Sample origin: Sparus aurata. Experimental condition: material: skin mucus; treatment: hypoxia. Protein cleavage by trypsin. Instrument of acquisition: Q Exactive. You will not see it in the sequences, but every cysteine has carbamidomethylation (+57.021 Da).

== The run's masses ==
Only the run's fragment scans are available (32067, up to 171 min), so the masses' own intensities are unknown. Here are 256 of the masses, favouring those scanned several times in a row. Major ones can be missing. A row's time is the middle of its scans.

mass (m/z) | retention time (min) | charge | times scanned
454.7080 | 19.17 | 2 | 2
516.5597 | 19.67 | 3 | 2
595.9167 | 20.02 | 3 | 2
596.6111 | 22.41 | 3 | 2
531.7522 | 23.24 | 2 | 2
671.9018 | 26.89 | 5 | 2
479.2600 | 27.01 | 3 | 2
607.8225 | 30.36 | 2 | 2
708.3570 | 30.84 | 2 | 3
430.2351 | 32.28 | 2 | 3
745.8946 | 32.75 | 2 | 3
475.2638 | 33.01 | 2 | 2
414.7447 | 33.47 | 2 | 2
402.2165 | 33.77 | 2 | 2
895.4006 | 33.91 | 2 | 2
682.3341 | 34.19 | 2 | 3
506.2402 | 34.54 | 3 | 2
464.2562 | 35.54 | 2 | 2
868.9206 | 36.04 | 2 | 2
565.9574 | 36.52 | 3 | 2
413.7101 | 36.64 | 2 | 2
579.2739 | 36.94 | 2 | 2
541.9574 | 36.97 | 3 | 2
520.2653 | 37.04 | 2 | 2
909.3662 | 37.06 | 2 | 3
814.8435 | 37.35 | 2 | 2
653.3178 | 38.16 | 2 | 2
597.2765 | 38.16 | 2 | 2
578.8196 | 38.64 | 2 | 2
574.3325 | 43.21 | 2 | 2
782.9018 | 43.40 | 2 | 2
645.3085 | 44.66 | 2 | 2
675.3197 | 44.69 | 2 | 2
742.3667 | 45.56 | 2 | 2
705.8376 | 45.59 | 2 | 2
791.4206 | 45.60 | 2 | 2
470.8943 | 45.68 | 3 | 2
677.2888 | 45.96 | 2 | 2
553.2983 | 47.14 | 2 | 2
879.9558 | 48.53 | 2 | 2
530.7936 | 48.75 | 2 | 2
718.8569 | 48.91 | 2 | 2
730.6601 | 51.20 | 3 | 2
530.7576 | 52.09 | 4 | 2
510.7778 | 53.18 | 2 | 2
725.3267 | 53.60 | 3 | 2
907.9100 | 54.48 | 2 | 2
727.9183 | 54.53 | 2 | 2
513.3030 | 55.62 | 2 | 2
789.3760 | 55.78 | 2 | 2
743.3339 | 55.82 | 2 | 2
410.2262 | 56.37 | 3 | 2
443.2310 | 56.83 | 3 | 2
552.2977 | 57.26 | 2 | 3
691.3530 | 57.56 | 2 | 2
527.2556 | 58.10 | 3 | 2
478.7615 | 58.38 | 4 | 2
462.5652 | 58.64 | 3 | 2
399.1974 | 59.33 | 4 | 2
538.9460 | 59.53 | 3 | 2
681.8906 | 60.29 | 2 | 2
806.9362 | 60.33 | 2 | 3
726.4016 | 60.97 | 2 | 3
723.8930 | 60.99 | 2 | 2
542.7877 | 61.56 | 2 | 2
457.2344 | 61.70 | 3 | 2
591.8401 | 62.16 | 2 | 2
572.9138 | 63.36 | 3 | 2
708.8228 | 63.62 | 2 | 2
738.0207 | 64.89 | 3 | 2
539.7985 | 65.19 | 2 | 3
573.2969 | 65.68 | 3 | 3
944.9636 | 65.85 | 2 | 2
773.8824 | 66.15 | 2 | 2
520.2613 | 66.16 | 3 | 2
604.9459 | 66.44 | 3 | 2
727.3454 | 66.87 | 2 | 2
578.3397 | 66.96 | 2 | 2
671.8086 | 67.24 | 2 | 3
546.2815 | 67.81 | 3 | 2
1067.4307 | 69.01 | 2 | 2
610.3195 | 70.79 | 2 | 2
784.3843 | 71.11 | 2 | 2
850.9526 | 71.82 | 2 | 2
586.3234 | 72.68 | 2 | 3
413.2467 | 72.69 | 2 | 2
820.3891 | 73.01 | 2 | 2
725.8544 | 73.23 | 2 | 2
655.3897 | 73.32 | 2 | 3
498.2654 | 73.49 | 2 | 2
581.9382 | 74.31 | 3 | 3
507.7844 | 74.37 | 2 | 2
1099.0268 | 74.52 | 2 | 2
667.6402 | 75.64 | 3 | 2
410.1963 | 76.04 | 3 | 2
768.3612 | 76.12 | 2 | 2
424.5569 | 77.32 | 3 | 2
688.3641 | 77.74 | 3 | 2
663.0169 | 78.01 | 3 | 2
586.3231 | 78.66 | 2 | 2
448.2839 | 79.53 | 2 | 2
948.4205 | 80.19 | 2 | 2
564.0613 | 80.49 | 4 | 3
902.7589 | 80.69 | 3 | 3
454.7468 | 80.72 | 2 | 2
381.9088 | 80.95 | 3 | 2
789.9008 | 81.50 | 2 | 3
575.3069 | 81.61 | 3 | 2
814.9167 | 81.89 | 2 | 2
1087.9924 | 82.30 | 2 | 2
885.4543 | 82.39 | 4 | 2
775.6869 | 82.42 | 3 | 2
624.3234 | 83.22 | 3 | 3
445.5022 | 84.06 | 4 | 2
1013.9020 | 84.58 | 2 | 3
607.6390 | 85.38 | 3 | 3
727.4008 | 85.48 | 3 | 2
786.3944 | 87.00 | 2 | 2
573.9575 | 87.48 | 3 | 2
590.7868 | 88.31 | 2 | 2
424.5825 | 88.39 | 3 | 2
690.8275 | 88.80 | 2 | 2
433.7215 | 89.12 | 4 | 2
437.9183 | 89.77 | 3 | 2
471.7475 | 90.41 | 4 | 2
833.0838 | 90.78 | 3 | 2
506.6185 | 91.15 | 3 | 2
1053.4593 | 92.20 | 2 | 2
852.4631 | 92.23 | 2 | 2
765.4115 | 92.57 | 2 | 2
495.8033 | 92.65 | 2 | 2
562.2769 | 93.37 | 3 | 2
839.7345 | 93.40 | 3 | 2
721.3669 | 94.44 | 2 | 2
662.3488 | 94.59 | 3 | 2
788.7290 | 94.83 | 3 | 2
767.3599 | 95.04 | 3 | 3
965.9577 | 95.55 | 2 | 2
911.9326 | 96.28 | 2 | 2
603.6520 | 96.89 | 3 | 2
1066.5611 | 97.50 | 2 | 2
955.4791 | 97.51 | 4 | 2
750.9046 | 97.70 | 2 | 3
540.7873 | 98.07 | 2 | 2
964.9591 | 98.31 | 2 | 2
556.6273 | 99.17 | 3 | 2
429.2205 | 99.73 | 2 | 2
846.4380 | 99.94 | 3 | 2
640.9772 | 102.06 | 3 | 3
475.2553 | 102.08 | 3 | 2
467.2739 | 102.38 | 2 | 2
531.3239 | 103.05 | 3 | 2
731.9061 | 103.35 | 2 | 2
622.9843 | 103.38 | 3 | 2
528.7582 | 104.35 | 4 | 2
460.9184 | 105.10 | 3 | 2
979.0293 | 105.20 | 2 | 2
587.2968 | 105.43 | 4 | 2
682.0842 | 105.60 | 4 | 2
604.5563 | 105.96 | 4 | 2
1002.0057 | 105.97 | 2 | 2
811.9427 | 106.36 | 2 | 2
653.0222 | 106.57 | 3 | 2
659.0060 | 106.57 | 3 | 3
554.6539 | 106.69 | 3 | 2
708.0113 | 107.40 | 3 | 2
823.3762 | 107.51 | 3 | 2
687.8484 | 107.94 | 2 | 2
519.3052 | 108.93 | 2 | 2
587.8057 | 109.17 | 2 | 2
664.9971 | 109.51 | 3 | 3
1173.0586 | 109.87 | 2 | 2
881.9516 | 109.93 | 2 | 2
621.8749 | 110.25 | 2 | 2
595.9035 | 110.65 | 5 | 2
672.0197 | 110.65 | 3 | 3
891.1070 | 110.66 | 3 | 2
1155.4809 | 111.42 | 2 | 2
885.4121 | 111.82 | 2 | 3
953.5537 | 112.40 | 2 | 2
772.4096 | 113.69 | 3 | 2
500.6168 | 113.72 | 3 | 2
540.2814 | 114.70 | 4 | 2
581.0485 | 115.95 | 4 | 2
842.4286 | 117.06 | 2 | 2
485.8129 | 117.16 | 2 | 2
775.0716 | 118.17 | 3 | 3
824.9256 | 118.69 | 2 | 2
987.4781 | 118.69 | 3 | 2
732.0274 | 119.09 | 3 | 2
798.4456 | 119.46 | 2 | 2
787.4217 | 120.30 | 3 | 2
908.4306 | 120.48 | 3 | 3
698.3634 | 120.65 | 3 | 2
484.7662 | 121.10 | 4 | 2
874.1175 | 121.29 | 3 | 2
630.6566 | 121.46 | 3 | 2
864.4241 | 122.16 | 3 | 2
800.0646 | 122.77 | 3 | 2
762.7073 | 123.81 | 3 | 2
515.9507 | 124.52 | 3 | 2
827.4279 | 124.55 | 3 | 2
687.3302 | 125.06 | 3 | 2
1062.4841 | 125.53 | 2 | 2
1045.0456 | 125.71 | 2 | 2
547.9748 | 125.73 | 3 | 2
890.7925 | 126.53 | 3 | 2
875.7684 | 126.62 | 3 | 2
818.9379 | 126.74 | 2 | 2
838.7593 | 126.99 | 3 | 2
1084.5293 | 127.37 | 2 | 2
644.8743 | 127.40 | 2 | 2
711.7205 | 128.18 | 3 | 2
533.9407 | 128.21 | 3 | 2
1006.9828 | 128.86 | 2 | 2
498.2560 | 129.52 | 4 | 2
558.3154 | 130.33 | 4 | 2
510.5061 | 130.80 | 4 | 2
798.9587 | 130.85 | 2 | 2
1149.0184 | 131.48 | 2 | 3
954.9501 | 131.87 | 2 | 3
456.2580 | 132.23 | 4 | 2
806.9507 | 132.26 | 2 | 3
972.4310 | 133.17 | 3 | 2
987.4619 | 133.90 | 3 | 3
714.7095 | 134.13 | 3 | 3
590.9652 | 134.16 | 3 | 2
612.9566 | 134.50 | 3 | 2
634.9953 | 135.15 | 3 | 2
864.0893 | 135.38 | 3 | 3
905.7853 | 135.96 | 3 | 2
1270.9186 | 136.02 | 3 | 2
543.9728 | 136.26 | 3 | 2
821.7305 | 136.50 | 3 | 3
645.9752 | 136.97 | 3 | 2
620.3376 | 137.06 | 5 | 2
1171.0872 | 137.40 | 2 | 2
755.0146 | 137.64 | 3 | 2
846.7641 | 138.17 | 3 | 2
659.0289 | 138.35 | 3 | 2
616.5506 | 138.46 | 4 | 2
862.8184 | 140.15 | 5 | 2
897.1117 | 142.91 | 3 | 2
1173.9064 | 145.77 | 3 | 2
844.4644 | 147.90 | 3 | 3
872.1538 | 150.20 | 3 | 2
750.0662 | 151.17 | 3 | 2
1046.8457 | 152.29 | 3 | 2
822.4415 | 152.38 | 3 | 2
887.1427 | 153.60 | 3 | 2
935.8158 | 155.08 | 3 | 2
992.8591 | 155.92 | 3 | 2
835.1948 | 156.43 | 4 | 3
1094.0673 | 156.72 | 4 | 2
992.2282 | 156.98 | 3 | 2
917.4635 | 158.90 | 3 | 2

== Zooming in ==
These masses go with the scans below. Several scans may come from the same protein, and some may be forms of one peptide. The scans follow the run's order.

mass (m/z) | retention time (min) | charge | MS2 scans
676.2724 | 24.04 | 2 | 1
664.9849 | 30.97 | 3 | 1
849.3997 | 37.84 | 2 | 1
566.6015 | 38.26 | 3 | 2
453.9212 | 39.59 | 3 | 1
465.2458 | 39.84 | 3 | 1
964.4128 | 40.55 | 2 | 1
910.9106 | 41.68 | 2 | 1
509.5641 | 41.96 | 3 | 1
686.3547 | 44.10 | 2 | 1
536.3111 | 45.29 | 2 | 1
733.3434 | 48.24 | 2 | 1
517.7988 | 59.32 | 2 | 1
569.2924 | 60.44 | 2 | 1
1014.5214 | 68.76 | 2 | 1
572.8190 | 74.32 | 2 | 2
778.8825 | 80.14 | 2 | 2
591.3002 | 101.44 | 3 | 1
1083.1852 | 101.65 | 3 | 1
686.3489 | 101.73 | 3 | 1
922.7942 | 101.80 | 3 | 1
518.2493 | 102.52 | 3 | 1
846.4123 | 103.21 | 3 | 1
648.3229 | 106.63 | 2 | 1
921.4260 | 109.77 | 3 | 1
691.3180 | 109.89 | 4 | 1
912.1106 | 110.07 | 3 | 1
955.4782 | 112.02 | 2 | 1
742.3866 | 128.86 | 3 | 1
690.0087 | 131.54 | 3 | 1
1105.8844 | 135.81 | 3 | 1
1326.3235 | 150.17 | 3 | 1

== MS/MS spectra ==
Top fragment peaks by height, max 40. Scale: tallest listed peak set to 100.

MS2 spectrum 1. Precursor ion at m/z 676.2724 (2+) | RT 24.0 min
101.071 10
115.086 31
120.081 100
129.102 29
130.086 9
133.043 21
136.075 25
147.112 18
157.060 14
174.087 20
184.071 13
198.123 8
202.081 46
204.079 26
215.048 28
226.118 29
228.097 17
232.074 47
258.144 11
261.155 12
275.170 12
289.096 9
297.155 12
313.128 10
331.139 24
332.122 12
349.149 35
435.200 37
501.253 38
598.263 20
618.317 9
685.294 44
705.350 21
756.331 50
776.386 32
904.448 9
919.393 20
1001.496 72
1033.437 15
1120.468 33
Identified fragments: 101.071 [immonium Q] | 129.102 [y1-18] | 130.086 [y1-17] | 133.043 [immonium C(cam)] | 136.075 [immonium Y] | 147.112 [y1] | 204.079 [a2] | 232.074 [b2] | 258.144 [y2-17] | 275.170 [y2] | 349.149 [internal NYA] | 435.200 [y3] | 598.263 [y4] | 685.294 [y5] | 756.331 [y6] | 919.393 [y7] | 1033.437 [y8] | 1120.468 [y9]
First choice: ACSNYASYCQK
Confidence in the match: 99%

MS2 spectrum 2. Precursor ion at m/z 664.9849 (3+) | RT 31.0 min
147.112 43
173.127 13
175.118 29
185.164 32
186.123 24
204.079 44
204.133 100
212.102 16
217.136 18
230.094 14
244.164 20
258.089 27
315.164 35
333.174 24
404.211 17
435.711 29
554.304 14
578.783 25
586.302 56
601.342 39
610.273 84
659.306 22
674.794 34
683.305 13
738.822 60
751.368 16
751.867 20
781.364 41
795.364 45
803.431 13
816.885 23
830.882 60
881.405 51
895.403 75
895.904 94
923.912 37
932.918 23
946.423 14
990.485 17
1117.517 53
Identified fragments: 147.112 [y1] | 186.123 [y2-18] | 204.133 [y2] | 315.164 [y3-18] | 333.174 [y3] | 404.211 [y4] | 435.711 [b7^2] | 610.273 [b10^2] | 659.306 [prec-17^3] | 674.794 [b11^2] | 738.822 [b12^2] | 795.364 [b13^2] | 830.882 [b14^2] | 895.403 [b15^2] | 895.904 [b15^2+i] | 923.912 [b16^2]
First choice: AQENRRDFSDEQLAEGK
Confidence in the match: 98%

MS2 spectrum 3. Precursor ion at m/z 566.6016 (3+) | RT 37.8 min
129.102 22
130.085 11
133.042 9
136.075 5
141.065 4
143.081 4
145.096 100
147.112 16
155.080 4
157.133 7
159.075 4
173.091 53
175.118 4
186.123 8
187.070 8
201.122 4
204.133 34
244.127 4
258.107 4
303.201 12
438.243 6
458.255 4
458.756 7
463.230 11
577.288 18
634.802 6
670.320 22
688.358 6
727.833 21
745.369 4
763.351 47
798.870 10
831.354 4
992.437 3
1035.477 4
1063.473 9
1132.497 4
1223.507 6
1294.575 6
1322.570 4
Identified fragments: 129.102 [y1-18] | 130.085 [y1-17] | 133.042 [immonium C(cam)] | 136.075 [immonium Y] | 143.081 [internal AA] | 145.096 [a2] | 147.112 [y1] | 155.080 [b2-18] | 159.075 [internal AD-28] | 173.091 [b2] | 186.123 [y2-18] | 187.070 [internal AD] | 201.122 [internal SI] | 204.133 [y2] | 244.127 [b3] | 258.107 [internal AAD] | 303.201 [y3] | 463.230 [y4] | 577.288 [y10^2] | 634.802 [y11^2] | 670.320 [y12^2] | 727.833 [y13^2] | 763.351 [y14^2] | 798.870 [y15^2]
First choice: TAADADGNRYSICVGK
Confidence in the match: 99%

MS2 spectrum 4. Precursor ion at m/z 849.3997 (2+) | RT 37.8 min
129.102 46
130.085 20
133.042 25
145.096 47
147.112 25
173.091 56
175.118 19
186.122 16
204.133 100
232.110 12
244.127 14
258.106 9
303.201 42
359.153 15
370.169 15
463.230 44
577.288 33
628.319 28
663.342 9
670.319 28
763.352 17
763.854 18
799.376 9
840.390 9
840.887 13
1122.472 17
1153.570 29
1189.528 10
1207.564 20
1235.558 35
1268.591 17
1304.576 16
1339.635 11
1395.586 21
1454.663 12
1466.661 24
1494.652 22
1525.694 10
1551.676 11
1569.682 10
Same neutral mass as scan 3, at another charge and at about the same time. Recurring here: scan 3's b3, y1, y2, y3, y4, y10^2, y12^2 and y14^2.
Identified fragments: 129.102 [y1-18] | 130.085 [y1-17] | 133.042 [immonium C(cam)] | 145.096 [a2] | 147.112 [y1] | 173.091 [b2] | 186.122 [y2-18] | 204.133 [y2] | 244.127 [b3] | 258.106 [internal AAD] | 303.201 [y3] | 359.153 [b4] | 463.230 [y4] | 577.288 [y10^2] | 663.342 [y6] | 670.319 [y12^2] | 763.352 [y14^2] | 763.854 [y14^2+i] | 840.390 [prec-18^2] | 840.887 [prec-17^2] | 1122.472 [b11] | 1153.570 [y10] | 1207.564 [a12] | 1235.558 [b12] | 1268.591 [y11] | 1339.635 [y12] | 1395.586 [b13] | 1454.663 [y13] | 1466.661 [a14] | 1494.652 [b14] | 1525.694 [y14] | 1551.676 [b15]
First choice: TAADADGNRYSICVGK
Confidence in the match: 99%

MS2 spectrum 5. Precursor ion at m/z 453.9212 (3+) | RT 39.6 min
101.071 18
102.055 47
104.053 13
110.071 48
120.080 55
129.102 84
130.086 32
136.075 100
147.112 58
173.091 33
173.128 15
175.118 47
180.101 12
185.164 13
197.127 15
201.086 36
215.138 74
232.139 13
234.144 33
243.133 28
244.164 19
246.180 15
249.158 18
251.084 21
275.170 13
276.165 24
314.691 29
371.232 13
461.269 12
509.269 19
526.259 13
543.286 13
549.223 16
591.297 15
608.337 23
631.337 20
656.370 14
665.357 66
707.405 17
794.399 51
Identified fragments: 102.055 [immonium E] | 129.102 [y1-18] | 130.086 [y1-17] | 147.112 [y1] | 234.144 [y2] | 526.259 [b4-17] | 543.286 [b4] | 591.297 [y5] | 656.370 [b5]
First choice: KREEILEEVSK
Confidence in the match: 90%

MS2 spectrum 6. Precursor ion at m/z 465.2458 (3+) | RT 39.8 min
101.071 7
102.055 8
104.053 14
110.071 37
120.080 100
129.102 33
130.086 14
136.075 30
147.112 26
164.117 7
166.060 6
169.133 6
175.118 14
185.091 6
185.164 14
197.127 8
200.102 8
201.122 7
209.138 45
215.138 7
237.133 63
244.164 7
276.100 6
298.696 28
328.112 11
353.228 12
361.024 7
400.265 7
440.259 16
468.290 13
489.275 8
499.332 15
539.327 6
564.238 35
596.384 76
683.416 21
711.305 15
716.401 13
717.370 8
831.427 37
Identified fragments: 110.071 [immonium H] | 120.080 [immonium F] | 129.102 [y1-18] | 130.086 [y1-17] | 147.112 [y1] | 169.133 [internal VP-28] | 185.091 [internal SP] | 197.127 [internal VP] | 209.138 [a2] | 237.133 [b2] | 244.164 [y2] | 298.696 [y5^2] | 328.112 [internal PDD] | 353.228 [internal PVR] | 400.265 [y3] | 440.259 [internal SPVR] | 499.332 [y4] | 564.238 [b5] | 596.384 [y5] | 683.416 [y6] | 711.305 [b6]
First choice: HVPDDFSPVRPK
Confidence in the match: 99%

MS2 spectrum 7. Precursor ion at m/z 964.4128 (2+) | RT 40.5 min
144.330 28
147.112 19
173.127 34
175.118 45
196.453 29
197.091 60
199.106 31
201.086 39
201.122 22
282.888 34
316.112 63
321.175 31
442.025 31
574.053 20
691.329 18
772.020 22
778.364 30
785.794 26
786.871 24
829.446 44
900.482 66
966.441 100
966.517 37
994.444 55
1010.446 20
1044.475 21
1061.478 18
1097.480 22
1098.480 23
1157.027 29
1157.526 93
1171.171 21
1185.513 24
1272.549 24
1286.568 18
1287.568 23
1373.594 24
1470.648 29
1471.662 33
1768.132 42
Identified fragments: 147.112 [y1] | 197.091 [b2-18] | 321.175 [y3] | 691.329 [y7] | 778.364 [y8] | 1010.446 [y10] | 1097.480 [y11] | 1098.480 [y11+i]
First choice: (ac)-TAEDPTSSSTMSNNAASSK
Confidence in the match: 90%

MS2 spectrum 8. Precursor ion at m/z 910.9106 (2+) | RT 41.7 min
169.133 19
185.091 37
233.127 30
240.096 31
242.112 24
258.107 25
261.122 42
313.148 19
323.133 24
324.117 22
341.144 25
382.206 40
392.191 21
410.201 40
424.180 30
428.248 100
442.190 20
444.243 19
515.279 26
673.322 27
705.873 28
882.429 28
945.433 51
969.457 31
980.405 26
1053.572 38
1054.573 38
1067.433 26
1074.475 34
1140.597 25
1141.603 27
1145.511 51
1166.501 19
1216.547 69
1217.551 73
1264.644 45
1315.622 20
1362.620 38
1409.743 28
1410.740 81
Identified fragments: 324.117 [b3-18] | 673.322 [y6] | 945.433 [y9] | 1074.475 [y10] | 1145.511 [y11] | 1216.547 [y12] | 1217.551 [y12+i] | 1315.622 [y13]
First choice: EDPYVAAEGNTPEQGSR at M+1
Confidence in the match: 90%

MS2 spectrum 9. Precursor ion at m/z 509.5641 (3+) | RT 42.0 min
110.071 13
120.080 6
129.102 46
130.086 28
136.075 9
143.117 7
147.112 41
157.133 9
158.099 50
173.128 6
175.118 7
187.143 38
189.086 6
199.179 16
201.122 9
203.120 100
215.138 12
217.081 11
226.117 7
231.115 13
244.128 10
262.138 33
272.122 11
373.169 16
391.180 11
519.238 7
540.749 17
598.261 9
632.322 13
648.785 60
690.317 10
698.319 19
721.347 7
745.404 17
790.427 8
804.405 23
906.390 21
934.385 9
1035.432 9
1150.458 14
Identified fragments: 120.080 [immonium F] | 129.102 [y1-18] | 130.086 [y1-17] | 147.112 [y1] | 173.128 [internal VT-28] | 189.086 [internal TD-28] | 201.122 [internal VT] | 203.120 [a2] | 217.081 [internal TD] | 231.115 [b2] | 244.128 [y2-18] | 262.138 [y2] | 373.169 [y3-18] | 391.180 [y3] | 540.749 [y9^2] | 598.261 [y10^2] | 648.785 [y11^2] | 698.319 [y12^2]
First choice: MVTDAERFADEDK
Confidence in the match: 99%

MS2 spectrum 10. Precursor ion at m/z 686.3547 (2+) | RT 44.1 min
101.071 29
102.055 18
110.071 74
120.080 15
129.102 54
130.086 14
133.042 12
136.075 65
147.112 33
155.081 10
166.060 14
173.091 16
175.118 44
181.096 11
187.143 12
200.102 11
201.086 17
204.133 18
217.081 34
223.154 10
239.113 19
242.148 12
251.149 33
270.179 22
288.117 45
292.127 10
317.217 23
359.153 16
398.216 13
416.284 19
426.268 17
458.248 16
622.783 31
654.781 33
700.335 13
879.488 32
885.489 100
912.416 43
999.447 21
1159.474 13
Identified fragments: 101.071 [immonium Q] | 110.071 [immonium H] | 136.075 [immonium Y] | 175.118 [y1] | 217.081 [b2] | 288.117 [b3] | 359.153 [b4] | 885.489 [y7]
First choice: TDAAQPSLYHIR
Confidence in the match: 90%

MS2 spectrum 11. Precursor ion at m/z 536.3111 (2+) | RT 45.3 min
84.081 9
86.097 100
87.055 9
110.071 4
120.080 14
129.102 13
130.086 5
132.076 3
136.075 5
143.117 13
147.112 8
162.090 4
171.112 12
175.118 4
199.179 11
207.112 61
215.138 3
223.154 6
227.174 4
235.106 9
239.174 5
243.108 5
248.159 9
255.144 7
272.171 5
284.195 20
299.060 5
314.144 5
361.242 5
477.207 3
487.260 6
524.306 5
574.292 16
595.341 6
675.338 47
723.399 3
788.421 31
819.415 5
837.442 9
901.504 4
Identified fragments: 86.097 [immonium L/I] | 143.117 [a2] | 171.112 [b2] | 175.118 [y1] | 199.179 [internal LI-28] | 215.138 [internal IT] | 227.174 [internal LI] | 255.144 [y2-17] | 272.171 [y2] | 284.195 [b3] | 487.260 [y4] | 574.292 [y5] | 675.338 [y6] | 788.421 [y7] | 901.504 [y8]
First choice: GLIITSSQPR
Confidence in the match: 99%

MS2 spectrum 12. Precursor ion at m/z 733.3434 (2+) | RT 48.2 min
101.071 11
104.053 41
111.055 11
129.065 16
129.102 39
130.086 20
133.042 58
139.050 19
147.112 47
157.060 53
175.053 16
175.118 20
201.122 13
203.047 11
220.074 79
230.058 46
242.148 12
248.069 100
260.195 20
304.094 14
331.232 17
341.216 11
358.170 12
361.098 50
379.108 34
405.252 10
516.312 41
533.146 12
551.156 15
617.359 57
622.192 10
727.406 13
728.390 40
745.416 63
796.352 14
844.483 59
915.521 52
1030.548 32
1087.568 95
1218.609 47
Identified fragments: 101.071 [immonium Q] | 104.053 [immonium M] | 129.102 [y1-18] | 130.086 [y1-17] | 133.042 [a1] | 147.112 [y1] | 220.074 [a2] | 230.058 [b2-18] | 248.069 [b2] | 260.195 [y2] | 304.094 [internal MGD] | 331.232 [y3] | 358.170 [internal TGQA] | 361.098 [b3-18] | 379.108 [b3] | 516.312 [y5] | 533.146 [b5-18] | 551.156 [b5] | 617.359 [y6] | 622.192 [b6] | 727.406 [y7-18] | 728.390 [y7-17] | 745.416 [y7] | 844.483 [y8] | 915.521 [y9] | 1030.548 [y10] | 1087.568 [y11] | 1218.609 [y12]
First choice: CSMGDAVQTGQALK
Confidence in the match: 99%

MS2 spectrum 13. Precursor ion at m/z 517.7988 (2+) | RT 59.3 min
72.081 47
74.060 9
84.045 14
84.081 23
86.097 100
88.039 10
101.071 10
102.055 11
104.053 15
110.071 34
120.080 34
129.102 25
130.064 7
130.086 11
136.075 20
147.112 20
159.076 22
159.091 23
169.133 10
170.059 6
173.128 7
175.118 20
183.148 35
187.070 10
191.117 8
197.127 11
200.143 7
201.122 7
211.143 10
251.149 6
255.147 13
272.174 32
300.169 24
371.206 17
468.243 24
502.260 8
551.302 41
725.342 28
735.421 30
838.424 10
Identified fragments: 86.097 [immonium L/I] | 110.071 [immonium H] | 159.091 [immonium W] | 175.118 [y1] | 183.148 [internal IP-28] | 211.143 [internal IP] | 272.174 [a2] | 300.169 [b2] | 371.206 [b3] | 551.302 [y5] | 735.421 [y7]
First choice: WLAIPAHAR
Confidence in the match: 99%

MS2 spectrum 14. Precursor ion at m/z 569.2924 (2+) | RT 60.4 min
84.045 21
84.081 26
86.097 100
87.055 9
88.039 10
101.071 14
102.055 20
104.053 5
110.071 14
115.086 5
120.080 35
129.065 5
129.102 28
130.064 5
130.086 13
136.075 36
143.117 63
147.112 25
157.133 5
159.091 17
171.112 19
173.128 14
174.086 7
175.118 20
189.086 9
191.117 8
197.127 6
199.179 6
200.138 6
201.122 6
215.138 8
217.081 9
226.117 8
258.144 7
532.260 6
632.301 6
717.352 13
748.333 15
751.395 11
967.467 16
Identified fragments: 84.045 [immonium E-18] | 84.081 [immonium K-17] | 86.097 [immonium L/I] | 101.071 [immonium Q] | 102.055 [immonium E] | 120.080 [immonium F] | 129.102 [y1-18] | 130.086 [y1-17] | 143.117 [a2] | 147.112 [y1] | 171.112 [b2] | 173.128 [internal IS-28] | 189.086 [internal SE-28] | 201.122 [internal IS] | 217.081 [internal SE] | 258.144 [b3] | 532.260 [y9-17^2] | 751.395 [y6] | 967.467 [y8]
First choice: GISESEQFLK
Confidence in the match: 90%

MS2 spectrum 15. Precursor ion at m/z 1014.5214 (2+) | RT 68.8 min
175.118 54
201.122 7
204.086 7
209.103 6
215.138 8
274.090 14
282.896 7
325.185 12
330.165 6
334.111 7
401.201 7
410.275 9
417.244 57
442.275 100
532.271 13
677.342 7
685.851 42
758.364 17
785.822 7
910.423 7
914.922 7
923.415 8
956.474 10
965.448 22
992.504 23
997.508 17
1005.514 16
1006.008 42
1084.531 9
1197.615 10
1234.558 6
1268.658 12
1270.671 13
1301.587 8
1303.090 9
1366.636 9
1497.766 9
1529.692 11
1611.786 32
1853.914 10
Identified fragments: 175.118 [y1] | 215.138 [b2] | 417.244 [y3] | 532.271 [y4] | 677.342 [y11-17^2] | 685.851 [y11^2] | 758.364 [y6] | 1005.514 [prec-18^2] | 1006.008 [prec-17^2] | 1270.671 [b11] | 1611.786 [b14] | 1853.914 [b16]
First choice: ITITNDQNRLTPEDIER
Confidence in the match: 90%
Likely interfering peptide: LPNIHAQQGNSCTSEHALQNGEVDPAVR [z=3] - 325.185 [b3] | 442.275 [y4] | 956.474 [y9] | 1084.531 [y10] | 1197.615 [y11] | 1268.658 [y12]

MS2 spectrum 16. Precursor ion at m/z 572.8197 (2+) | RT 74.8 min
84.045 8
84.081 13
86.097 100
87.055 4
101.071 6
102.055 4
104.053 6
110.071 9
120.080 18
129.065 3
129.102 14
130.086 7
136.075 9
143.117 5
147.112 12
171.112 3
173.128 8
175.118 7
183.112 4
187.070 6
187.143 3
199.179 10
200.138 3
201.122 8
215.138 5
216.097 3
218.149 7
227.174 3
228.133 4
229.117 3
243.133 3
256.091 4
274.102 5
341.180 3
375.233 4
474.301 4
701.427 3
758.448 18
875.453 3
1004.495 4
Identified fragments: 86.097 [immonium L/I] | 87.055 [immonium N] | 143.117 [internal IG-28] | 171.112 [internal IG] | 173.128 [internal SI-28] | 175.118 [y1] | 183.112 [internal SI-18] | 187.070 [b2] | 200.138 [internal NL-28] | 201.122 [internal SI] | 228.133 [internal NL] | 256.091 [b3-18] | 274.102 [b3] | 375.233 [y3] | 474.301 [y4] | 701.427 [y6] | 758.448 [y7]
First choice: ADSIGNLVTVR
Confidence in the match: 99%

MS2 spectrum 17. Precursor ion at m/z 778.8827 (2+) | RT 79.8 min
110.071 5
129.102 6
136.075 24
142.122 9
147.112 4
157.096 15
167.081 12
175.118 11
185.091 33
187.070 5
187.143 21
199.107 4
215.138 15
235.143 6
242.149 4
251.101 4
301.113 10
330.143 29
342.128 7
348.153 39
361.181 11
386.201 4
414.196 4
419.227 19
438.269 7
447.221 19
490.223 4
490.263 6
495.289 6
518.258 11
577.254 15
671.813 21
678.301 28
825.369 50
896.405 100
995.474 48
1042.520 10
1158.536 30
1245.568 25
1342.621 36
Identified fragments: 136.075 [immonium Y] | 157.096 [internal PS-28] | 167.081 [internal PS-18] | 175.118 [y1] | 185.091 [internal PS] | 187.070 [internal EG] | 187.143 [a2] | 199.107 [internal TP] | 215.138 [b2] | 251.101 [internal SY] | 330.143 [internal PSY-18] | 348.153 [internal PSY] | 361.181 [y3] | 419.227 [internal VAFT] | 447.221 [internal PSYV] | 490.223 [y4] | 518.258 [internal PSYVA] | 577.254 [y5] | 671.813 [y12^2] | 678.301 [y6] | 825.369 [y7] | 896.405 [y8] | 995.474 [y9] | 1158.536 [y10] | 1245.568 [y11] | 1342.621 [y12]
First choice: ITPSYVAFTSEGER
Confidence in the match: 99%

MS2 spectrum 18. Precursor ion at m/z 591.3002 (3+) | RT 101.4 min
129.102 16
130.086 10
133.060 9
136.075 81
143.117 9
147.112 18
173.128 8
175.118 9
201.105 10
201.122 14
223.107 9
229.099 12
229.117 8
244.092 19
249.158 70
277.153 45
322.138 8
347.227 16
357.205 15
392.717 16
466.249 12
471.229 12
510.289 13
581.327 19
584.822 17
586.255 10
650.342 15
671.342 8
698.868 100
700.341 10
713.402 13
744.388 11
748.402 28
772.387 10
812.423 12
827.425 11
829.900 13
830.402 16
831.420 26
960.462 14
Identified fragments: 129.102 [y1-18] | 130.086 [y1-17] | 136.075 [immonium Y] | 147.112 [y1] | 201.122 [a2] | 229.117 [b2] | 322.138 [internal SYA] | 347.227 [y3] | 471.229 [internal ARNE] | 510.289 [y4] | 581.327 [y5] | 744.388 [y6] | 772.387 [y13^2] | 812.423 [b7] | 829.900 [y14^2] | 830.402 [y14^2+i] | 831.420 [y7] | 960.462 [y8]
First choice: IDARNELESYAYSLK
Confidence in the match: 99%

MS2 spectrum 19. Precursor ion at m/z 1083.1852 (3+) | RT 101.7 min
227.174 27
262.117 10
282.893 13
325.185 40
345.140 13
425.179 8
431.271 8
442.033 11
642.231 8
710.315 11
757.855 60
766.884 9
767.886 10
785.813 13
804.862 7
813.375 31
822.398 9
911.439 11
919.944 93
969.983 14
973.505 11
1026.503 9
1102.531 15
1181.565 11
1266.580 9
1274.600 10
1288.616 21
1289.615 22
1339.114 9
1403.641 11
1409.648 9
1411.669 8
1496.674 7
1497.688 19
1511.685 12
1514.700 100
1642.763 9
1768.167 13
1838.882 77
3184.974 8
Identified fragments: 227.174 [b2] | 262.117 [internal FN] | 325.185 [internal PVQ] | 345.140 [internal SQE] | 425.179 [internal YFN] | 431.271 [y3] | 757.855 [y13^2] | 813.375 [y14-17^2] | 911.439 [y16-17^2] | 919.944 [y16^2] | 973.505 [y8] | 1026.503 [y18^2] | 1102.531 [y9] | 1181.565 [y20^2] | 1274.600 [y22^2] | 1288.616 [y11] | 1289.615 [y11+i] | 1339.114 [y23^2] | 1403.641 [y24^2] | 1409.648 [b12] | 1496.674 [y13-18] | 1497.688 [y13-17] | 1514.700 [y13] | 1642.763 [y14] | 1838.882 [y16]
First choice: LLSQEEGEYFNVPVQPEGEEGNEELRQK
Confidence in the match: 90%

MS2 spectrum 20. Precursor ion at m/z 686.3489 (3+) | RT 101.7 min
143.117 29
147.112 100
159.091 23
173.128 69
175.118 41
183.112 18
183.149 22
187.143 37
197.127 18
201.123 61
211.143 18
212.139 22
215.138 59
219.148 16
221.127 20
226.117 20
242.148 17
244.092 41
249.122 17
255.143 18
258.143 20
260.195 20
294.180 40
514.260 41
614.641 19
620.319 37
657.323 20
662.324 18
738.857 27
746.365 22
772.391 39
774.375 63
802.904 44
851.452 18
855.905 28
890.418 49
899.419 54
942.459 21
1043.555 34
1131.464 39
Against scan 18, the neutral mass is about 285.15 Da heavier. The peaks in common include scan 18's y1 and y13^2. Shifted by that mass: scan 18's b2 to 514.260 (b4 here).
Identified fragments: 147.112 [y1] | 249.122 [b4-17^2] | 260.195 [y2] | 514.260 [b4] | 657.323 [b11^2] | 738.857 [b12^2] | 772.391 [y13^2] | 774.375 [b13^2] | 855.905 [b14^2] | 890.418 [b15-18^2] | 899.419 [b15^2] | 942.459 [y8-18]
First choice: ERIDARNELESYAYSLK
Confidence in the match: 90%

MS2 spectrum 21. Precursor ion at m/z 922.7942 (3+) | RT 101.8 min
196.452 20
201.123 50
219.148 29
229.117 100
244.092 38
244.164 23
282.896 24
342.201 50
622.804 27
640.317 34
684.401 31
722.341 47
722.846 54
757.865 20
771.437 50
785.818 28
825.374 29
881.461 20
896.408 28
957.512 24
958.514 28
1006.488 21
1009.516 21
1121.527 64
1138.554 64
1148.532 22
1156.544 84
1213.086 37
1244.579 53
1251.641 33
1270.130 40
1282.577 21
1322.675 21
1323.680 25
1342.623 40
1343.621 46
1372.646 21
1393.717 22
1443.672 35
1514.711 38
Compared with scan 17, the neutral mass is about 1209.61 Da heavier. Shared peaks include scan 17's y7, y8 and y12.
Identified fragments: 201.123 [a2] | 229.117 [b2] | 342.201 [b3] | 722.341 [y13^2] | 722.846 [y13^2+i] | 825.374 [y7] | 896.408 [y8] | 1006.488 [y18^2] | 1156.544 [y21^2] | 1213.086 [y22^2] | 1342.623 [y12] | 1343.621 [y12+i] | 1443.672 [y13]
First choice: VEIIANDQGNRITPSYVAFTSEGER
Confidence in the match: 90%
Likely interfering peptide: RLIETASWGDDQAAIEQQLNNHQK [z=3] - 640.317 [y5] | 684.401 [b6] | 771.437 [b7] | 881.461 [y7] | 957.512 [b8] | 1009.516 [y8] | 1138.554 [y9] | 1244.579 [b11] | 1251.641 [y10] | 1322.675 [y11] | 1372.646 [b12] | 1393.717 [y12] | 1514.711 [b14]

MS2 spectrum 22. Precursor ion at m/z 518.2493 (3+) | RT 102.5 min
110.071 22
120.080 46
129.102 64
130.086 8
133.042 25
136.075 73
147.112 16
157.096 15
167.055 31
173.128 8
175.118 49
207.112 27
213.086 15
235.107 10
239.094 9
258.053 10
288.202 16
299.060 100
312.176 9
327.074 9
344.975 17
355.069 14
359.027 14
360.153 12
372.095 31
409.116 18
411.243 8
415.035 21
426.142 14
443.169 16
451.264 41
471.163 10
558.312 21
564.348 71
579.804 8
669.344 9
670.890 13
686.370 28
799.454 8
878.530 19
Identified fragments: 110.071 [immonium H] | 120.080 [immonium F] | 133.042 [immonium C(cam)] | 136.075 [immonium Y] | 175.118 [y1] | 207.112 [a2] | 235.107 [b2] | 312.176 [y2] | 360.153 [internal PDF] | 411.243 [y3] | 558.312 [y4] | 579.804 [y9^2] | 669.344 [y5-17] | 686.370 [y5] | 799.454 [y6]
First choice: YACPDFIQFVHR
Confidence in the match: 99%

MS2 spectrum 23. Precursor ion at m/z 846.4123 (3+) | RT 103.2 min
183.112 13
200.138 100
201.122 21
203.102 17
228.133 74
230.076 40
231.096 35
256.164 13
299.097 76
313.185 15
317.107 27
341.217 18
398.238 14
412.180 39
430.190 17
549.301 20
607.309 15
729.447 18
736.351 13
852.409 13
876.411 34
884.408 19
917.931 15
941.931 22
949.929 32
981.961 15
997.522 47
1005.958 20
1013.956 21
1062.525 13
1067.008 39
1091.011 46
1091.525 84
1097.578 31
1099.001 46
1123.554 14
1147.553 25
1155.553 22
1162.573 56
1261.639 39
Identified fragments: 200.138 [a2] | 228.133 [b2] | 341.217 [b3] | 398.238 [b4] | 876.411 [y18^2] | 917.931 [y19-64^2] | 949.929 [y19^2] | 981.961 [y20-64^2] | 1013.956 [y20^2] | 1067.008 [y22-64^2] | 1099.001 [y22^2] | 1123.554 [y23-64^2] | 1155.553 [y23^2]
First choice: NIIGLQM(ox)GTNAGASQAGMTGYGRPR
Confidence in the match: 60%
Runners-up: NIIGLQMGTNAGASQAGM(ox)TGYGRPR, 30%
Likely interfering peptide: NDSIVAGGGAIEMELSK [z=2] - 230.076 [b2] | 317.107 [b3] | 430.190 [b4] | 607.309 [y5] | 736.351 [y6] | 1162.573 [y12] | 1261.639 [y13]

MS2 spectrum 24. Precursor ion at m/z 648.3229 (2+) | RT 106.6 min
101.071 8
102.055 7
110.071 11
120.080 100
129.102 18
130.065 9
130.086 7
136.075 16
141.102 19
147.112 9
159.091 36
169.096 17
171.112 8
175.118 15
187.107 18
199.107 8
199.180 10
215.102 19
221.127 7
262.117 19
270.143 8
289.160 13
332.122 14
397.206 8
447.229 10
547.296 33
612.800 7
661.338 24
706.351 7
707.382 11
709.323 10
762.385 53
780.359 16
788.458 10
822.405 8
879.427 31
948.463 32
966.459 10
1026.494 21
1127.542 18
Identified fragments: 101.071 [immonium Q] | 120.080 [immonium F] | 141.102 [a2] | 169.096 [b2] | 175.118 [y1] | 270.143 [b3] | 447.229 [y4] | 612.800 [y11^2] | 707.382 [y6] | 822.405 [y7] | 879.427 [y8] | 1026.494 [y9] | 1127.542 [y10]
First choice: APTFGDFLSQGR
Confidence in the match: 99%
Likely interfering peptide: DSFWTNPQFR [z=2] - 547.296 [y4] | 661.338 [y5] | 762.385 [y6] | 948.463 [y7]

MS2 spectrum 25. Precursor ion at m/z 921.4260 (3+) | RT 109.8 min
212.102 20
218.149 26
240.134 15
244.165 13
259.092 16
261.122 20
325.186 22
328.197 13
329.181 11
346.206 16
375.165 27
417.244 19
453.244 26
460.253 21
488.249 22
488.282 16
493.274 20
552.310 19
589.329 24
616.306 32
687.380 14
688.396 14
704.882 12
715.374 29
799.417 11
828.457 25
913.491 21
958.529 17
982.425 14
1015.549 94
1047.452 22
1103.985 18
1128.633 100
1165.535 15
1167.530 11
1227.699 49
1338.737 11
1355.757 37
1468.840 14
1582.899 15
Identified fragments: 218.149 [y2] | 328.197 [y3-18] | 329.181 [y3-17] | 346.206 [y3] | 493.274 [y4] | 799.417 [b7] | 982.425 [y16^2] | 1165.535 [y10] | 1167.530 [y19^2]
First choice: AVEEKIEWMESHQDAELEDFQAK
Confidence in the match: 90%
Likely interfering peptide: YPNLQVIGGNVVTAAQAK [z=2] - 261.122 [b2] | 375.165 [b3] | 417.244 [y4] | 488.249 [b4] | 488.282 [y5] | 589.329 [y6] | 616.306 [b5] | 688.396 [y7] | 715.374 [b6] | 828.457 [b7] | 958.529 [y10] | 1015.549 [y11] | 1128.633 [y12] | 1227.699 [y13] | 1355.757 [y14] | 1468.840 [y15]

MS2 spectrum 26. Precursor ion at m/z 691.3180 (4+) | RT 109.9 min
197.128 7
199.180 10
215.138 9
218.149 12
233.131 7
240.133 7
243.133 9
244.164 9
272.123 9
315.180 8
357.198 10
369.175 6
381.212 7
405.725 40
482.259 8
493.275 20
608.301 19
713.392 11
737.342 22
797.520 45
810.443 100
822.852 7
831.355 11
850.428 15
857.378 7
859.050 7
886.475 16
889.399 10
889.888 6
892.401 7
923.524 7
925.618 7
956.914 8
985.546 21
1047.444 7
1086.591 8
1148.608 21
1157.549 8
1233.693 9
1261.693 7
Identified fragments: 218.149 [y2] | 369.175 [y6^2] | 493.275 [y4] | 608.301 [y5] | 737.342 [y6] | 850.428 [y7] | 892.401 [b15^2] | 956.914 [b16^2]
First choice: AVEEKIEWMESHQDAELEDFQAK
Confidence in the match: 90%
Likely interfering peptide: EYRQPVLVYIPPQAELR [z=3] - 713.392 [y6] | 810.443 [y7] | 886.475 [b7] | 923.524 [y8] | 985.546 [b8] | 1086.591 [y9] | 1148.608 [b9] | 1261.693 [b10]

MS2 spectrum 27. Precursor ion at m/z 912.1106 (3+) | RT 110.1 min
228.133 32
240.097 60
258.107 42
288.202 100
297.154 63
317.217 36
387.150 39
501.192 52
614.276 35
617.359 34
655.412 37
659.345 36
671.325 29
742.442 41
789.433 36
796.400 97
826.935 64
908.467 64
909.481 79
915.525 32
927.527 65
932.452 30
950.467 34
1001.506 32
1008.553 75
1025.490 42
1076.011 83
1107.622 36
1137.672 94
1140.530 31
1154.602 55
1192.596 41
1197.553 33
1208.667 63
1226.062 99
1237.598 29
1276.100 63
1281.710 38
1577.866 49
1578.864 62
Identified fragments: 617.359 [y6] | 915.525 [y9] | 932.452 [y17^2] | 1025.490 [y19^2] | 1076.011 [y20^2] | 1140.530 [y21^2] | 1197.553 [y22^2] | 1226.062 [y23^2]
First choice: ALVGNETADELRCSMGDAVQTGQALK
Confidence in the match: 90%
Likely interfering peptide: QVQKPPMTMIPAQGSPLGQSPQLGLK [z=3] - 228.133 [b2] | 317.217 [y3] | 655.412 [y6] | 742.442 [y7] | 927.527 [y9] | 1154.602 [b10] | 1281.710 [y13] | 1577.866 [y16]

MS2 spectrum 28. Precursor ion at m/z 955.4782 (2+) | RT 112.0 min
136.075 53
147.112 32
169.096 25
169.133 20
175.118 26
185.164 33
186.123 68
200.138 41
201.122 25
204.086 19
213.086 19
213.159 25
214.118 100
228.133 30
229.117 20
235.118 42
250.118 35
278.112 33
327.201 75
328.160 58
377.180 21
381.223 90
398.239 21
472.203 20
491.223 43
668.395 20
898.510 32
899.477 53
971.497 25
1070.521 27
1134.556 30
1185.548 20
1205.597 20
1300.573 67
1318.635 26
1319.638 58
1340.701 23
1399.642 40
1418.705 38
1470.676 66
Identified fragments: 136.075 [immonium Y] | 175.118 [y1] | 185.164 [a2] | 213.159 [b2] | 327.201 [b3] | 398.239 [internal VNIA] | 1070.521 [y9] | 1185.548 [y10] | 1300.573 [y11] | 1399.642 [y12] | 1470.676 [y13]
First choice: LVNIAVDDSNSPYYALR
Confidence in the match: 90%
Likely interfering peptide: NVNYVNAYAEFIEPHK [z=2] - 147.112 [y1] | 214.118 [b2] | 328.160 [b3] | 381.223 [y3] | 491.223 [b4] | 1318.635 [y11]

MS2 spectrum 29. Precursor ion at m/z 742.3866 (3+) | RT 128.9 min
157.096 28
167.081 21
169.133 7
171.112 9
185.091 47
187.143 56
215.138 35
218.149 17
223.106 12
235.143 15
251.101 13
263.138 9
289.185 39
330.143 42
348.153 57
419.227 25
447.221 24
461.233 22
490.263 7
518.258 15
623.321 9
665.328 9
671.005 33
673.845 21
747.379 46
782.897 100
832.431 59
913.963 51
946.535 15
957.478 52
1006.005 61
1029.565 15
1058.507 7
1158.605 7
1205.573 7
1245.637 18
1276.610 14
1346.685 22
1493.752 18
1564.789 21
Against scan 17, the neutral mass is about 668.39 Da heavier. The peaks in common include scan 17's b2. Shifted by that mass: that scan's y3 to 1029.565 (y10 here), y4 to 1158.605 (y11 here), y5 to 1245.637 (y12 here), y6 to 1346.685 (y13 here), y7 to 1493.752 (y14 here).
Identified fragments: 157.096 [internal PS-28] | 167.081 [internal PS-18] | 171.112 [internal VA] | 185.091 [internal PS] | 187.143 [a2] | 215.138 [b2] | 218.149 [y2] | 223.106 [internal SY-28] | 235.143 [internal YV-28] | 251.101 [internal SY] | 263.138 [internal YV] | 289.185 [y3] | 330.143 [internal PSY-18] | 348.153 [internal PSY] | 419.227 [internal VAFT] | 447.221 [internal PSYV] | 461.233 [y5] | 518.258 [internal PSYVA] | 623.321 [y12^2] | 665.328 [y13-17^2] | 671.005 [y19^3] | 673.845 [y13^2] | 747.379 [y14^2] | 782.897 [y15^2] | 832.431 [y16^2] | 913.963 [y17^2] | 957.478 [y18^2] | 1006.005 [y19^2] | 1029.565 [y10] | 1158.605 [y11] | 1245.637 [y12] | 1346.685 [y13] | 1493.752 [y14] | 1564.789 [y15]
First choice: ITPSYVAFTSEGERLIGDAAK
Confidence in the match: 99%

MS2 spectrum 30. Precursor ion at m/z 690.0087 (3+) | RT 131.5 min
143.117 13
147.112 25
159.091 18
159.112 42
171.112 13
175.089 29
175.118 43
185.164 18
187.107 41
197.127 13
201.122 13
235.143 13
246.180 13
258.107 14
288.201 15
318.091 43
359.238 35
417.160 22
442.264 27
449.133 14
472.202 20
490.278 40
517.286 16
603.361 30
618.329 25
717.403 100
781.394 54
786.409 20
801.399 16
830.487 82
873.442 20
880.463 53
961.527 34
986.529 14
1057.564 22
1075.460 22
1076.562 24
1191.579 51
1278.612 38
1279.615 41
Identified fragments: 159.091 [immonium W] | 175.118 [y1] | 197.127 [b2] | 517.286 [y4] | 618.329 [y5] | 781.394 [y6] | 880.463 [y7] | 1075.460 [b10]
First choice: VPFESTDNQGIVYTWVGR
Confidence in the match: 90%

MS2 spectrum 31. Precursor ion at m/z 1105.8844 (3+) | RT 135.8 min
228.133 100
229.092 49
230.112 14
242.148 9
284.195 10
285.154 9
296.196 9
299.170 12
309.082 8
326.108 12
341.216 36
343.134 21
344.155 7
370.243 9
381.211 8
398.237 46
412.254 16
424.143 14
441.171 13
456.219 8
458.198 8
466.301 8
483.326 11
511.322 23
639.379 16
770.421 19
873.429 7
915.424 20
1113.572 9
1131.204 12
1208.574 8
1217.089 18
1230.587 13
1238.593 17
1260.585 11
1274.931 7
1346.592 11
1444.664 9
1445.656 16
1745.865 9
Identified fragments: 228.133 [b2] | 229.092 [internal NN] | 230.112 [y2] | 242.148 [internal LQ] | 284.195 [internal IIG] | 299.170 [internal GLQ] | 341.216 [b3] | 343.134 [internal NNN] | 344.155 [y3] | 370.243 [a4] | 381.211 [b4-17] | 398.237 [b4] | 412.254 [internal IGLQ] | 441.171 [y4-17] | 456.219 [internal INNN] | 458.198 [y4] | 483.326 [a5] | 511.322 [b5] | 639.379 [b6] | 770.421 [b7] | 1113.572 [b11]
First choice: NIIGLQMGTNAGASQAGMTGYGRPR(cit)QIINNNP
Confidence in the match: 45%
Runners-up: NIIGLQMGTNAGASQAGMTGYGRPRQIINNNP at M+1, 15%; NIIGLQMGTNAGASQAGMTGYGR(cit)PRQIINNNP, 15%

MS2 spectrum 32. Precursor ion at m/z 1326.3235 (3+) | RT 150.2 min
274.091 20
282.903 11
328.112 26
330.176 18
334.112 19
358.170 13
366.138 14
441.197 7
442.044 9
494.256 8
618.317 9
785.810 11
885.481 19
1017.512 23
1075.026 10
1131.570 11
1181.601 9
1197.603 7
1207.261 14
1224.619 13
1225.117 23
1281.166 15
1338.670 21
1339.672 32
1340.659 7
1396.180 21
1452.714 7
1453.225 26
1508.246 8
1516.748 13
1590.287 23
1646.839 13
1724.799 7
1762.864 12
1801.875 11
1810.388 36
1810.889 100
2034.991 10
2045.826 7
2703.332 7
Identified fragments: 328.112 [internal PDD] | 330.176 [a4] | 358.170 [b4] | 441.197 [internal PDDI] | 618.317 [y5] | 1017.512 [y17^2] | 1075.026 [y18^2] | 1131.570 [y19^2] | 1224.619 [y21^2] | 1225.117 [y21^2+i] | 1281.166 [y22^2] | 1338.670 [y23^2] | 1396.180 [y24^2] | 1452.714 [y25^2] | 1508.246 [y26-17^2] | 1516.748 [y26^2] | 1590.287 [y27^2] | 1646.839 [y28^2] | 1801.875 [y31-17^2] | 1810.388 [y31^2] | 1810.889 [b17-18]
First choice: NSGVPDDIFQLDDLSVLDLSYNQLSEIPRDLENSR
Confidence in the match: 90%

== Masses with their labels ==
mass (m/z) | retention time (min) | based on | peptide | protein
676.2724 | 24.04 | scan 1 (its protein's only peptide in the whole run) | ACSNYASYCQK | PCTP (rests on one peptide)
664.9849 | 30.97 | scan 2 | AQENRRDFSDEQLAEGK | TAGLN
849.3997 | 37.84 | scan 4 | TAADADGNRYSICVGK | Profilin (A0A671WUP5)
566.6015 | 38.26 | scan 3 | TAADADGNRYSICVGK | Profilin (A0A671WUP5)
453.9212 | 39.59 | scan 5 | KREEILEEVSK | RBM47
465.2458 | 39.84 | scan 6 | HVPDDFSPVRPK | FLII
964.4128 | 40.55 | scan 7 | (ac)-TAEDPTSSSTMSNNAASSK | RBM47
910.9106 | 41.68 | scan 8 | EDPYVAAEGNTPEQGSR at M+1 | CCDC9
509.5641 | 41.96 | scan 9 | MVTDAERFADEDK | HSPA5
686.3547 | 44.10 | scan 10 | TDAAQPSLYHIR | FLII
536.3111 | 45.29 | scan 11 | GLIITSSQPR | ECI1
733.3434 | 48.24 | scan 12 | CSMGDAVQTGQALK | MPI
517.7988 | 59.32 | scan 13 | WLAIPAHAR | ECI1
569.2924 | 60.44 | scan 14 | GISESEQFLK | METAP1
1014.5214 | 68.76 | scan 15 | ITITNDQNRLTPEDIER | HSPA5
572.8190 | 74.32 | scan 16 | ADSIGNLVTVR | MCM7
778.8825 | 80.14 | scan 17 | ITPSYVAFTSEGER | HSPA5
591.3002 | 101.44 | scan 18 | IDARNELESYAYSLK | HSPA5
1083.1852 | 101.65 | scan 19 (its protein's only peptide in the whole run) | LLSQEEGEYFNVPVQPEGEEGNEELRQK | PRKCB (rests on one peptide)
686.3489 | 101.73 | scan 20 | ERIDARNELESYAYSLK | HSPA5
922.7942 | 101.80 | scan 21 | VEIIANDQGNRITPSYVAFTSEGER | HSPA5
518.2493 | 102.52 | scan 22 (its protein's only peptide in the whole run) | YACPDFIQFVHR | acss1 (rests on one peptide)
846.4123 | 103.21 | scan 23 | NIIGLQM(ox)GTNAGASQAGMTGYGRPR (site uncertain) | TAGLN
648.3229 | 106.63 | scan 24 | APTFGDFLSQGR | CCDC9
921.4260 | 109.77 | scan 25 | AVEEKIEWMESHQDAELEDFQAK | HSPA5
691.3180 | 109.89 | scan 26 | AVEEKIEWMESHQDAELEDFQAK | HSPA5
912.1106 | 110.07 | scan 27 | ALVGNETADELRCSMGDAVQTGQALK | MPI
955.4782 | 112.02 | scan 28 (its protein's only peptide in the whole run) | LVNIAVDDSNSPYYALR | CRTAC-2 (rests on one peptide)
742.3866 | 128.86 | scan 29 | ITPSYVAFTSEGERLIGDAAK | HSPA5
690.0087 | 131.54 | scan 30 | VPFESTDNQGIVYTWVGR | FLII
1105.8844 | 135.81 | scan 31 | NIIGLQMGTNAGASQAGMTGYGRPR(cit)QIINNNP (only a guess) | TAGLN, if the peptide is right
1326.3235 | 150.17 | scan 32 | NSGVPDDIFQLDDLSVLDLSYNQLSEIPRDLENSR | FLII

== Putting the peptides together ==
- Scans 2 and 23: 2 peptides of Transgelin (TAGLN, A0A671X4V3). These scans cover residues 164-205 of its 212 residues. Scan 31 may belong here too.
- Scans 5 and 7: 2 peptides of RNA-binding protein 47 (RBM47, A0A671X9A6). These scans cover residues 2-20 and 176-186 of its 612 residues.
- Scans 6, 10, 30 and 32: 4 peptides of Protein flightless-1 homolog (FLII, A0A671WMV3). These scans cover residues 93-127, 776-787, 1120-1131 and 1161-1178 of its 1340 residues.
- Scans 8 and 24: 2 peptides of Coiled-coil domain containing 9 (CCDC9, A0A671WIB6). These scans cover residues 412-428 and 453-464 of its 844 residues.
- Scans 9, 15, 17, 18, 20, 21, 25, 26 and 29: 8 peptides of Endoplasmic reticulum chaperone BIP (HSPA5, A0A671V0X6). These scans cover residues 56-87, 530-559, 563-579 and 603-625 of its 662 residues.
- Scans 11 and 13: 2 peptides of Enoyl-CoA delta isomerase 1, mitochondrial (ECI1, A0A671XLA6). These scans cover residues 94-103 and 244-252 of its 303 residues.
- Scans 12 and 27: 2 peptides of Mannose-6-phosphate isomerase (MPI, A0A671X7M3). These scans cover residues 169-194 of its 422 residues.